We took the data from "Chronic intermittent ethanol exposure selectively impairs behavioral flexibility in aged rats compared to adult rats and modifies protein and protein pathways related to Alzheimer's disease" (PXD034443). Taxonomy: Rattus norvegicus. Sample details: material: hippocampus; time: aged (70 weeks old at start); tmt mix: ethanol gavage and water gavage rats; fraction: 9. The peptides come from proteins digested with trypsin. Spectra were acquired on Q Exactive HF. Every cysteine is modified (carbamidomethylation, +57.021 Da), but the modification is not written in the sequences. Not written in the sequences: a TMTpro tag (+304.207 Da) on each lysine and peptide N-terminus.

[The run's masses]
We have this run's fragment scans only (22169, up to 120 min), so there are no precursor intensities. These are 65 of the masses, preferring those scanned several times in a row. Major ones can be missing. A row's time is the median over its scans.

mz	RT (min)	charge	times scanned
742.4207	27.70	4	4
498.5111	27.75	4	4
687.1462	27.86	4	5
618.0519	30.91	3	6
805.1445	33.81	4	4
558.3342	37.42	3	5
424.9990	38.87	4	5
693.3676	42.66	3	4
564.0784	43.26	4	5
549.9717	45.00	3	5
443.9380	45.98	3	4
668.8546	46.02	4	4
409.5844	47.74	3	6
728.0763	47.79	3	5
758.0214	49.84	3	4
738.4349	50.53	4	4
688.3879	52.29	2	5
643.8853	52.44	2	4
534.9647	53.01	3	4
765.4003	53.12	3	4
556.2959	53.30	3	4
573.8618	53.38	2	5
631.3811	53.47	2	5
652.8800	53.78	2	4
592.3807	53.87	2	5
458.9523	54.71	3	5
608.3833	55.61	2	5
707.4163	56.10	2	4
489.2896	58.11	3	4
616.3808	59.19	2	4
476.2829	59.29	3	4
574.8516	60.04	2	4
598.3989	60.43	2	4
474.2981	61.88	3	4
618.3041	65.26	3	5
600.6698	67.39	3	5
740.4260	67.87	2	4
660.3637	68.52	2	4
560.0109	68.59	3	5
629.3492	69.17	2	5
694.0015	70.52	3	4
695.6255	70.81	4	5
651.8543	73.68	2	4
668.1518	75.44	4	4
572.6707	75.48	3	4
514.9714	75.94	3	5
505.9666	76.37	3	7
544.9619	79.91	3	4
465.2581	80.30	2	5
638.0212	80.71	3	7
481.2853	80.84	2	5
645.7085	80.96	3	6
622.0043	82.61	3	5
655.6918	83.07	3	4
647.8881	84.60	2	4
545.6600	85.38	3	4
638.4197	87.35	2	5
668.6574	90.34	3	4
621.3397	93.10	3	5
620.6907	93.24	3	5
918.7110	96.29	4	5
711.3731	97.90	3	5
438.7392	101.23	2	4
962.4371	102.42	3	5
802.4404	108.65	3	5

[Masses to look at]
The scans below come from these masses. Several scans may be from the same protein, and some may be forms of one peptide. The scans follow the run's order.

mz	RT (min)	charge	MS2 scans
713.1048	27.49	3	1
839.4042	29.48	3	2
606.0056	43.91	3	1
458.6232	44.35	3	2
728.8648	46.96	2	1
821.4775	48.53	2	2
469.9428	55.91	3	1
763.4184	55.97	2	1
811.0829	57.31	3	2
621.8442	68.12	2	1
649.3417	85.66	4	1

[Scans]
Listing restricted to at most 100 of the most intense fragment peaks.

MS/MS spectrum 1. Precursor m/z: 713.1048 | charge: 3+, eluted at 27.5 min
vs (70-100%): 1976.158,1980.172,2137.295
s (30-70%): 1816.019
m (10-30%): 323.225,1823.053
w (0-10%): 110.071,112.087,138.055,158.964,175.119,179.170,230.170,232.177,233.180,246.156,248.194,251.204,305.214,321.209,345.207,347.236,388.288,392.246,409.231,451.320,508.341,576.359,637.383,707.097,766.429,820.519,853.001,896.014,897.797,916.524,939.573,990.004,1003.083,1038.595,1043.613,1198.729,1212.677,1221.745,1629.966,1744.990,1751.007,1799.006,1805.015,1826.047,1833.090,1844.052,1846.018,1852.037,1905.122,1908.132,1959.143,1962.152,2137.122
Ions assigned: y1 = 451.320; y2 = 508.341; y3 = 637.383; y4 = 766.429; y5 = 1198.729; b1 = 392.246; b3 = 939.573; b6 = 1629.966; precursor-H2O+++ = 707.097; precursor = 2137.295; whole tag = 305.214
Proposed sequence: SKDKEEGK (90%)
Source protein: Rab-like protein 6 (Rabl6, A6JT87)

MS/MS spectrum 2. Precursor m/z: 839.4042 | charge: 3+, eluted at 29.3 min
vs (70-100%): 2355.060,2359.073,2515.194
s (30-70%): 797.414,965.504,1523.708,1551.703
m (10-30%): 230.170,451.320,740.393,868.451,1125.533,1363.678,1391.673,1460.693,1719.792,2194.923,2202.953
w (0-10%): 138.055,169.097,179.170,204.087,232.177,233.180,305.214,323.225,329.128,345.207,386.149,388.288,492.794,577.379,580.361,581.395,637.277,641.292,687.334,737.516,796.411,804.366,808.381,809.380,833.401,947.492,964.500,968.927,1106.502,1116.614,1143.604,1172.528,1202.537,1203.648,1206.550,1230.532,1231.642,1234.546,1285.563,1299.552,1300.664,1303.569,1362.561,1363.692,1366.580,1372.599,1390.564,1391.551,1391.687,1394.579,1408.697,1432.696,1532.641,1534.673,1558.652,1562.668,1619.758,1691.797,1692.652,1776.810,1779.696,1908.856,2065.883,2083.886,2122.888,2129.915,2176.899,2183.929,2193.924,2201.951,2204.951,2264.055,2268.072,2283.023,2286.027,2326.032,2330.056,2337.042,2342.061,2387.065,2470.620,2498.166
Ions assigned: y1 = 451.320; y2 = 580.361; y3 = 740.393; y4 = 797.414; y5 = 868.451; y6 = 965.504; y7 = 1125.533; y8 = 1285.563; y9 = 1372.599; y10 = 1532.641; y11 = 1692.652; y12 = 1779.696; b1 = 737.516; b3++ = 492.794; b5 = 1231.642; b6 = 1391.673; b7 = 1551.703; b9 = 1719.792; b10 = 1776.810; b11++ = 968.927; b12 = 2065.883; y6-H2O = 947.492; b6-H2O++ = 687.334; b7-NH3 = 1534.673; a5 = 1203.648; a6 = 1363.678; a7 = 1523.708; a9 = 1691.797; precursor-H2O+++ = 833.401; int(CPA) = 329.128; int(CPAG) = 386.149; whole tag = 305.214
Proposed sequence: KSCCSCCPAGCEK (99%)
Source protein: Metallothionein-3 (Mt3, P37361)

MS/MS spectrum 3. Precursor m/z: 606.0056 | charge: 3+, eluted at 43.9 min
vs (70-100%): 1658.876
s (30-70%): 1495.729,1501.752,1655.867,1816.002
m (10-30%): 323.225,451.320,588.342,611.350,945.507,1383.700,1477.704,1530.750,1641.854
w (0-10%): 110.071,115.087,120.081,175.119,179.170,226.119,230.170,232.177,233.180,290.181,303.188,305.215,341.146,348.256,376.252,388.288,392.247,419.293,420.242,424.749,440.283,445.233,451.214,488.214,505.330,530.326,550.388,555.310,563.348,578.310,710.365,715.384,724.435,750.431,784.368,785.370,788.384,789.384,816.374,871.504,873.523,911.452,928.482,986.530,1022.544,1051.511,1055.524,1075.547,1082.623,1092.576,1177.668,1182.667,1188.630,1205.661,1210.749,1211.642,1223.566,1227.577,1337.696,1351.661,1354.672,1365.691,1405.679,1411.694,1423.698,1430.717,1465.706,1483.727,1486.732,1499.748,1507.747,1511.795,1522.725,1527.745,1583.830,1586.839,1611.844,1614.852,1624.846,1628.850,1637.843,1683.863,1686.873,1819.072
Ions assigned: y1 = 451.320; y2 = 611.350; y3 = 724.435; y4 = 871.504; y5 = 986.530; y7 = 1211.642; b1 = 392.247; b3++ = 303.188; b6 = 945.507; b7 = 1092.576; b8 = 1205.661; b9 = 1365.691; b3-NH3 = 588.342; b6-NH3 = 928.482; b7-NH3 = 1075.547; b8-NH3 = 1188.630; a8 = 1177.668; a9 = 1337.696; precursor = 1816.002; F immonium = 120.081; whole tag = 305.215
Proposed sequence: SGRPQDFICK (90%)
Source protein: F-box and WD-40 domain protein 17 (Fbxw17, D3Z9G1)

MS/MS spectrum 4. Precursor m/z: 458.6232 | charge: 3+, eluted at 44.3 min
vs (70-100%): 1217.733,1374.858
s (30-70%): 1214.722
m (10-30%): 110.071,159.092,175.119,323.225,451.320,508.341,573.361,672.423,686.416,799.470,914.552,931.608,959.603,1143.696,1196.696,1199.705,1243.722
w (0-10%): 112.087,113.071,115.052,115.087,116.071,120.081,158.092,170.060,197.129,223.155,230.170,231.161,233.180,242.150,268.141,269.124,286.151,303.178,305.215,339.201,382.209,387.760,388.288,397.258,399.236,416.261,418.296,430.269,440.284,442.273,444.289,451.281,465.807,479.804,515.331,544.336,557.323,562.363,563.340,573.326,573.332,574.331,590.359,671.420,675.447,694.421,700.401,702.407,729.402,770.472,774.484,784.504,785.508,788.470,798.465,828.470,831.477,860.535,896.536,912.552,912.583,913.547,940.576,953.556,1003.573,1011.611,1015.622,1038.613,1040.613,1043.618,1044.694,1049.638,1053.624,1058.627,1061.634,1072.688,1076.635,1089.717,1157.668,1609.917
Ions assigned: y1 = 175.119; y2 = 303.178; y3 = 416.261; y4 = 515.331; y6 = 671.420; y7 = 784.504; y8 = 913.547; b1++ = 231.161; b2 = 590.359; b5++ = 430.269; b6++ = 479.804; y1-NH3 = 158.092; y2-NH3 = 286.151; y3-NH3 = 399.236; b2-NH3 = 573.332; b3-NH3 = 686.416; a2 = 562.363; a3 = 675.447; R-NH3 immonium = 112.087; whole tag = 305.215
Proposed sequence: RELVGVLQR (90%)
Source protein: Phospholysine phosphohistidine inorganic pyrophosphate phosphatase (Lhpp, Q5I0D5)

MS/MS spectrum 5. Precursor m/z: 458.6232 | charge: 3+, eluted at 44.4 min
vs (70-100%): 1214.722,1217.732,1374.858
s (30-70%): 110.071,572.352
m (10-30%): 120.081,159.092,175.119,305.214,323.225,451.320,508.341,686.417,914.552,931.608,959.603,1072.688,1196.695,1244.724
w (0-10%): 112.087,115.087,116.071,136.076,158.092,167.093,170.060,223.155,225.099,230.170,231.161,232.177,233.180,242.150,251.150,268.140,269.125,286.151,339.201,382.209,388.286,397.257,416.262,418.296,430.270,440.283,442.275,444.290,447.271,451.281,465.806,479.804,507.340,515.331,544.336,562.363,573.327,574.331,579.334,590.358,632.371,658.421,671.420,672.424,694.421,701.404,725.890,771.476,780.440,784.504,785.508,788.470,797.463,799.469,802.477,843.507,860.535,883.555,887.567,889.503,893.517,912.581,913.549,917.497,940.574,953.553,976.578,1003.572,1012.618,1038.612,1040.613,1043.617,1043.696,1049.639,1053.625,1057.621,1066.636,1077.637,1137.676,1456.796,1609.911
Same precursor as scan 4 and at about the same time. Recurring here: scan 4's b5++, b6++, y1, y3, y4, y6, y7 and y8.
Ions assigned: y1 = 175.119; y3 = 416.262; y4 = 515.331; y5 = 572.352; y6 = 671.420; y7 = 784.504; y8 = 913.549; b1++ = 231.161; b2 = 590.358; b5++ = 430.270; b6++ = 479.804; y1-NH3 = 158.092; y2-NH3 = 286.151; b2-NH3 = 573.327; b3-NH3 = 686.417; a2 = 562.363; R-NH3 immonium = 112.087; whole tag = 305.214
Proposed sequence: RELVGVLQR (90%)
Source protein: Phospholysine phosphohistidine inorganic pyrophosphate phosphatase (Lhpp, Q5I0D5)

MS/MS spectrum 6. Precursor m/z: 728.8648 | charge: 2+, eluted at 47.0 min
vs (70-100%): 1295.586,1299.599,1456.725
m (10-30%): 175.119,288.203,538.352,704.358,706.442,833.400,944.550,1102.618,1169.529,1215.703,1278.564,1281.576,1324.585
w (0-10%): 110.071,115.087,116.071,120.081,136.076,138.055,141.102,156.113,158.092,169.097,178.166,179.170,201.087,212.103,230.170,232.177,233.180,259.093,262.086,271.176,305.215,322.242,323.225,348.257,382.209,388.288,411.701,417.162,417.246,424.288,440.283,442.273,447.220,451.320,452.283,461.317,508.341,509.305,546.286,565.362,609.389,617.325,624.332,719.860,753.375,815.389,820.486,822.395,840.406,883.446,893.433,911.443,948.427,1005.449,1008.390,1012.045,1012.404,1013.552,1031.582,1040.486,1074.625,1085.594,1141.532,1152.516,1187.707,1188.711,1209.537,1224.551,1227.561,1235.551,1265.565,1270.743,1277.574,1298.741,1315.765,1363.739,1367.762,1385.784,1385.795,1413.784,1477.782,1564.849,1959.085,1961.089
Ions assigned: y1 = 175.119; y2 = 288.203; y3 = 417.246; y4 = 546.286; y5 = 617.325; y6 = 704.358; y7 = 833.400; y8 = 948.427; y9 = 1005.449; b1 = 452.283; b2 = 509.305; b3 = 624.332; b4 = 753.375; b5 = 840.406; b6 = 911.443; b7 = 1040.486; b8 = 1169.529; y1-NH3 = 158.092; y2-NH3 = 271.176; y7-H2O = 815.389; b5-H2O = 822.395; b6-H2O = 893.433; a1 = 424.288; a6 = 883.446; a8 = 1141.532; precursor-H2O++ = 719.860; precursor = 1456.725; int(ESAE) = 417.162; F immonium = 120.081; whole tag = 305.215
Proposed sequence: FGDESAEEIR (99%)
Source protein: Protein odr-4 homolog (Odr4, A0A8I6AVP7)
Probable co-eluting peptide: RPISADSAIM[+15.9949]NPASK/3 at m/z 728.08, with y1 = 451.320; y2 = 538.352; y3 = 609.389; y4 = 706.442; y5 = 820.486; b6 = 944.550; b7 = 1031.582; b8 = 1102.618; b9 = 1215.703

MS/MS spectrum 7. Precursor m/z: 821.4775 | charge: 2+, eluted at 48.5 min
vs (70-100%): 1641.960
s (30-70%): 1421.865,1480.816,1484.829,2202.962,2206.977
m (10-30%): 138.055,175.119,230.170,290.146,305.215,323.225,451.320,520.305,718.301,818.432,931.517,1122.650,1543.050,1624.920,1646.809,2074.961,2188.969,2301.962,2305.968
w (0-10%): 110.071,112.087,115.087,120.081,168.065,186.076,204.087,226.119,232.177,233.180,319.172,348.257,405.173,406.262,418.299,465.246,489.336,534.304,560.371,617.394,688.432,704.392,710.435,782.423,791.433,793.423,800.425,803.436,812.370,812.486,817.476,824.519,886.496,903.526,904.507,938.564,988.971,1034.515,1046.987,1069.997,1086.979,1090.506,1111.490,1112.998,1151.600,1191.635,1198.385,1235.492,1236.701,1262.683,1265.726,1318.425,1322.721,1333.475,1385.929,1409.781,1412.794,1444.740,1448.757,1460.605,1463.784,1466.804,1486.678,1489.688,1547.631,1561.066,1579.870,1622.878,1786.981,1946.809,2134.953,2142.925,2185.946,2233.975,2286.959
Ions assigned: y1 = 451.320; y4 = 824.519; y5 = 938.564; y7 = 1122.650; y8 = 1236.701; b1 = 406.262; b2 = 520.305; b4 = 704.392; b5 = 818.432; b6 = 931.517; b8 = 1191.635; b5-H2O = 800.425; a6 = 903.526; whole tag = 305.215
Proposed sequence: TNPSNLPYK (90%)
Source protein: RCG21708, isoform CRA_a (Mettl27, A6J0G7)

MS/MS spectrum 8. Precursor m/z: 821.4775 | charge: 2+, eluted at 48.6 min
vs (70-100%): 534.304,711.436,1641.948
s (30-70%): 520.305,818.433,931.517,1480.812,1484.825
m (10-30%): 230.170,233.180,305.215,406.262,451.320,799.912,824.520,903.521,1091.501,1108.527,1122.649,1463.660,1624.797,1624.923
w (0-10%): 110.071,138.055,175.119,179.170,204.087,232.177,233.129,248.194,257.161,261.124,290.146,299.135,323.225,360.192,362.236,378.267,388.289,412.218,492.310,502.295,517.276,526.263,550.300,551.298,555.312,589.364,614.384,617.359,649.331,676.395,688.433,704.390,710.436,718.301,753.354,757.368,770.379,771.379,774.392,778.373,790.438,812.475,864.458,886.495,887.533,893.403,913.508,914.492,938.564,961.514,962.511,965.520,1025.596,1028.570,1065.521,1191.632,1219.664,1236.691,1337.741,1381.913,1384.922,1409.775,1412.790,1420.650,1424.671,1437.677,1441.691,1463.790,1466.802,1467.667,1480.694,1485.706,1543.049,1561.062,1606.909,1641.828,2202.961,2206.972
The same precursor as scan 7 and at about the same time. Shared peaks include scan 7's b5, b6, b8, y1, y4, y5, y7 and y8.
Ions assigned: y1 = 451.320; y2 = 614.384; y3 = 711.436; y4 = 824.520; y5 = 938.564; y6 = 1025.596; y7 = 1122.649; y8 = 1236.691; b1 = 406.262; b2 = 520.305; b3 = 617.359; b4 = 704.390; b5 = 818.433; b6 = 931.517; b7 = 1028.570; b8 = 1191.632; y8-NH3 = 1219.664; b2-H2O = 502.295; b6-H2O = 913.508; b6-NH3 = 914.492; a1 = 378.267; a2 = 492.310; a3 = 589.364; a4 = 676.395; a5 = 790.438; a6 = 903.521; precursor-H2O++ = 812.475; precursor = 1641.948; int(NPS) = 299.135; int(PSNL) = 412.218; whole tag = 305.215
Proposed sequence: TNPSNLPYK (99%)
Source protein: RCG21708, isoform CRA_a (Mettl27, A6J0G7)

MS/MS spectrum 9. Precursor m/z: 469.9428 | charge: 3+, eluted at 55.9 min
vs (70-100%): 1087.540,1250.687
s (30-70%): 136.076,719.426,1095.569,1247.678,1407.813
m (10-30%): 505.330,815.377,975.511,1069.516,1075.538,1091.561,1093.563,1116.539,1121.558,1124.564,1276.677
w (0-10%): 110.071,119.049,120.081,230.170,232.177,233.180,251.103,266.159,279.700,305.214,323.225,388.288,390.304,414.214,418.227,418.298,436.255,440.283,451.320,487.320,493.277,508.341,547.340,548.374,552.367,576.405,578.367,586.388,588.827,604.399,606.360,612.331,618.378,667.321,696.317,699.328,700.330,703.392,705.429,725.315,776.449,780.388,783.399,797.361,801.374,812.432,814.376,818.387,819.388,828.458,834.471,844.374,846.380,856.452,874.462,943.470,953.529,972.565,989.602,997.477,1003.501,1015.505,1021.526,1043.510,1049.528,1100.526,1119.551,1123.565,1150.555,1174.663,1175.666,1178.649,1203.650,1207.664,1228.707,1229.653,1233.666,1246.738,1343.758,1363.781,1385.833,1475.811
Ions assigned: y1 = 451.320; y2 = 552.367; y3 = 703.392; y6 = 972.565; b1 = 436.255; b2 = 493.277; b3 = 606.360; b4 = 705.429; b5 = 856.452; a3 = 578.367; a5 = 828.458; precursor = 1407.813; whole tag = 305.214
Proposed sequence: MGLVETK, carrying a sodium ion in place of a proton (+21.982 Da) at an undetermined site (40%); alternatively another sequence or form (60%)
Source protein: Methylglutaconyl-CoA hydratase, mitochondrial (Auh, F1LU71), if the peptide is right

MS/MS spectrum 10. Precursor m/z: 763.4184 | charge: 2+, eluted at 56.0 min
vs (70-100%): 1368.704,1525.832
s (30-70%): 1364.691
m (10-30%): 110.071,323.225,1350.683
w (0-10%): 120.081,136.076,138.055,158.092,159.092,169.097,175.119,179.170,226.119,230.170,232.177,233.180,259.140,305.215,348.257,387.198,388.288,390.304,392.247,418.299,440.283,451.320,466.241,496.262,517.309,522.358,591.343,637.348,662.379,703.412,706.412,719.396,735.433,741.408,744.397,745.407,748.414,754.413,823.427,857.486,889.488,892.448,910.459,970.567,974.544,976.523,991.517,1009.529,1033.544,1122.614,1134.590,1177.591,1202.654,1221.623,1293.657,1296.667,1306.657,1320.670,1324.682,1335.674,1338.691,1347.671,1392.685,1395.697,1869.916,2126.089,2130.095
Ions assigned: y1 = 175.119; y4 = 517.309; y6 = 703.412; y7 = 889.488; y8 = 976.523; y9 = 1033.544; y10 = 1134.590; b1 = 392.247; b4 = 637.348; b5 = 823.427; b6 = 910.459; b7 = 1009.529; b8 = 1122.614; y1-NH3 = 158.092; y2-NH3 = 259.140; y3-NH3 = 387.198; b6-H2O = 892.448; b7-H2O = 991.517; precursor-H2O++ = 754.413; precursor = 1525.832; W immonium = 159.092; whole tag = 305.215
Proposed sequence: STGSWSVLQTR (90%)
Source protein: Complement factor B (Cfb, A6KTM2)

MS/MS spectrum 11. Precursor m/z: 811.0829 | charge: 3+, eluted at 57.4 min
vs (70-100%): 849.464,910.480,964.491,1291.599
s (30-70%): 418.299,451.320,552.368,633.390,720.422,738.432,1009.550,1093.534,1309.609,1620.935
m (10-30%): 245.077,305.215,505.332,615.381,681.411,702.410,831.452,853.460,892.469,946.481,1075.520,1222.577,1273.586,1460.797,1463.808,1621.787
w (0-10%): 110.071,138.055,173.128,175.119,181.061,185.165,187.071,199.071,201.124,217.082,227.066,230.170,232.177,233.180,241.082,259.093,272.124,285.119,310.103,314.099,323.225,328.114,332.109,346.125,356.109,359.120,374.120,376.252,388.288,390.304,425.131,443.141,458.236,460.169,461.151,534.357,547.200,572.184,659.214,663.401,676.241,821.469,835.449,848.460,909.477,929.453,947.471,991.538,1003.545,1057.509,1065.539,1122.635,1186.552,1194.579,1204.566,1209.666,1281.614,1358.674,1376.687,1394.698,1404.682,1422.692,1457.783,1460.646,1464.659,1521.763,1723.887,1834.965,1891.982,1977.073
Ions assigned: y1 = 451.320; y2 = 552.368; y3 = 681.411; y4 = 738.432; y5 = 853.460; y6 = 910.480; y7 = 1009.550; y8 = 1122.635; y9 = 1209.666; b1 = 418.299; b2 = 505.332; b3 = 633.390; b4 = 720.422; b5 = 849.464; b6 = 964.491; b7 = 1093.534; b8 = 1222.577; b9 = 1309.609; b10 = 1422.692; b11 = 1521.763; y2-H2O = 534.357; y3-H2O = 663.401; y5-H2O = 835.449; y6-H2O = 892.469; y7-H2O = 991.538; b3-H2O = 615.381; b4-H2O = 702.410; b5-H2O = 831.452; b6-H2O = 946.481; b6-NH3 = 947.471; b7-H2O = 1075.520; b8-H2O = 1204.566; b9-H2O = 1291.599; b10-H2O = 1404.682; a1 = 390.304; a5 = 821.469; a7 = 1065.539; a8 = 1194.579; a9 = 1281.614; a10 = 1394.698; int(SI-CO) = 173.128; int(GE) = 187.071; int(SE-H2O) = 199.071; int(SI) = 201.124; int(SE) = 217.082; int(ED-H2O) = 227.066; int(EE-H2O) = 241.082; int(ED) = 245.077; int(EE) = 259.093; int(VGD) = 272.124; int(SED-H2O) = 314.099; int(EES-H2O) = 328.114; int(SED) = 332.109; int(EES) = 346.125; int(EDE-H2O) = 356.109; int(GDGE) = 359.120; int(EDE) = 374.120; int(QSED) = 460.169; int(SEDE) = 461.151; whole tag = 305.215
Proposed sequence: ISQSEDEESIVGDGETK (99%)
Source protein: Stannin (Snn, P61808)

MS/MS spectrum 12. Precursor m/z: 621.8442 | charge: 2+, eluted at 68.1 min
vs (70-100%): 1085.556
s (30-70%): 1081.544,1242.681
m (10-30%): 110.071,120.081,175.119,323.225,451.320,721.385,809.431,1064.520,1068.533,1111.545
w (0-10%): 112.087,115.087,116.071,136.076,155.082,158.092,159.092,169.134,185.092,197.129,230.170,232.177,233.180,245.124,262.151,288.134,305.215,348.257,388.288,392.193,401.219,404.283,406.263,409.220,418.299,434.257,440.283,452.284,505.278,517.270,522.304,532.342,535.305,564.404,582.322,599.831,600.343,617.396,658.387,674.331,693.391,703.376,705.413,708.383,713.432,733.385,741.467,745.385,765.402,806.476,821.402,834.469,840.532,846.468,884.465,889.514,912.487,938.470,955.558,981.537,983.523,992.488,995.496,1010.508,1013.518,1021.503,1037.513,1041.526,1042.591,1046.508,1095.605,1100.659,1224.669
Ions assigned: y1 = 175.119; y2 = 262.151; y3 = 409.220; y4 = 522.304; y5 = 708.383; y6 = 809.431; b1 = 434.257; b2 = 535.305; b3 = 721.385; b4 = 834.469; b5 = 981.537; y1-NH3 = 158.092; y2-NH3 = 245.124; y3-NH3 = 392.193; y4-NH3 = 505.278; b3-H2O = 703.376; a1 = 406.263; a3 = 693.391; a4 = 806.476; precursor = 1242.681; int(TWL) = 401.219; R-NH3 immonium = 112.087; F immonium = 120.081; W immonium = 159.092; whole tag = 305.215
Proposed sequence: ETWLFSR (99%)
Source protein: Heparan-sulfate 6-O-sulfotransferase (Hs6st2, D3ZEK5)

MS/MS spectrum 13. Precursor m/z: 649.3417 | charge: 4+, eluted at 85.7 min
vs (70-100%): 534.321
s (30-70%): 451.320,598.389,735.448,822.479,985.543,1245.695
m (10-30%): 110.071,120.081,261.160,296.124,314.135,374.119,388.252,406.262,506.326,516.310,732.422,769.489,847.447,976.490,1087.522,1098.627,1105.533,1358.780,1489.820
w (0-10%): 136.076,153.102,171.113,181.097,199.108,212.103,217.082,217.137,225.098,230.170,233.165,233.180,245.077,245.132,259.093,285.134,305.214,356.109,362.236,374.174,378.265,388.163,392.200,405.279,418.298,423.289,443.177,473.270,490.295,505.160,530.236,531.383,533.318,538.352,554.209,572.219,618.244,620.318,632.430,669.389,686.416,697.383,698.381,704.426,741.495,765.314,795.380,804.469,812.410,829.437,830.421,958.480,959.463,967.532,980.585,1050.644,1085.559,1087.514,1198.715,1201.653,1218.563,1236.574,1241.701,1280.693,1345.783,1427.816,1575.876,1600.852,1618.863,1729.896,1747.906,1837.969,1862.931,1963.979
Ions assigned: y1 = 451.320; y2 = 598.389; y3 = 735.448; y4 = 822.479; y5 = 985.543; y6 = 1098.627; y7 = 1245.695; y8 = 1358.780; y9 = 1489.820; y10 = 1618.863; y11 = 1747.906; y12 = 1862.931; y13 = 1963.979; b1 = 406.262; b2 = 534.321; b4 = 732.422; b5 = 847.447; b6 = 976.490; b7 = 1105.533; b8 = 1236.574; y4-H2O = 804.469; y5-H2O = 967.532; y10-H2O = 1600.852; y11-H2O = 1729.896; b2-H2O = 516.310; b5-H2O = 829.437; b5-NH3 = 830.421; b6-H2O = 958.480; b6-NH3 = 959.463; b7-H2O = 1087.522; b8-H2O = 1218.563; a1 = 378.265; a2 = 506.326; a4 = 704.426; int(PT-CO) = 171.113; int(PT-H2O) = 181.097; int(PT) = 199.108; int(TD) = 217.082; int(ML-CO) = 217.137; int(SH) = 225.098; int(LF-CO) = 233.165; int(DE) = 245.077; int(ML) = 245.132; int(EE) = 259.093; int(LF) = 261.160; int(HF) = 285.134; int(PTD-H2O) = 296.124; int(PTD) = 314.135; int(DEE-H2O) = 356.109; int(DEE) = 374.119; int(EML) = 374.174; int(YSH) = 388.163; int(MLF) = 392.200; int(PTDE) = 443.177; int(DEEM) = 505.160; int(PTDEE) = 572.219; H immonium = 110.071; F immonium = 120.081; Y immonium = 136.076; whole tag = 305.214
Proposed sequence: TQPTDEEMLFIYSHFK (99%)
Source protein: Acyl-CoA-binding protein (Dbi, P11030)

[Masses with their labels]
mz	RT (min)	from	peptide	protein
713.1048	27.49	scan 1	SKDKEEGK	Rabl6
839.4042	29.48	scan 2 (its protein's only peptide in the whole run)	KSCCSCCPAGCEK	Mt3 (rests on one peptide)
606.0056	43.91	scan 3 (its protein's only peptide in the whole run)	SGRPQDFICK	Fbxw17 (rests on one peptide)
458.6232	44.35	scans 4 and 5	RELVGVLQR	Lhpp
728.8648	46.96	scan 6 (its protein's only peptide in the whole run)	FGDESAEEIR	Odr4 (rests on one peptide)
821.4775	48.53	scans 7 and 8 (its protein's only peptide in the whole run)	TNPSNLPYK	Mettl27 (rests on one peptide)
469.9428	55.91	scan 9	MGLVETK plus a sodium ion in place of a proton (+21.982 Da), site not determined (only a guess)	Auh, if the peptide is right
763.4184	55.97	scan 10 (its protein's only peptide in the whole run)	STGSWSVLQTR	Cfb (rests on one peptide)
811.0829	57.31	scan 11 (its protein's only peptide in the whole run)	ISQSEDEESIVGDGETK	Snn (rests on one peptide)
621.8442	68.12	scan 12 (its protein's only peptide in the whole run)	ETWLFSR	Hs6st2 (rests on one peptide)
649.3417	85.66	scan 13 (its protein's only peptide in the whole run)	TQPTDEEMLFIYSHFK	Dbi (rests on one peptide)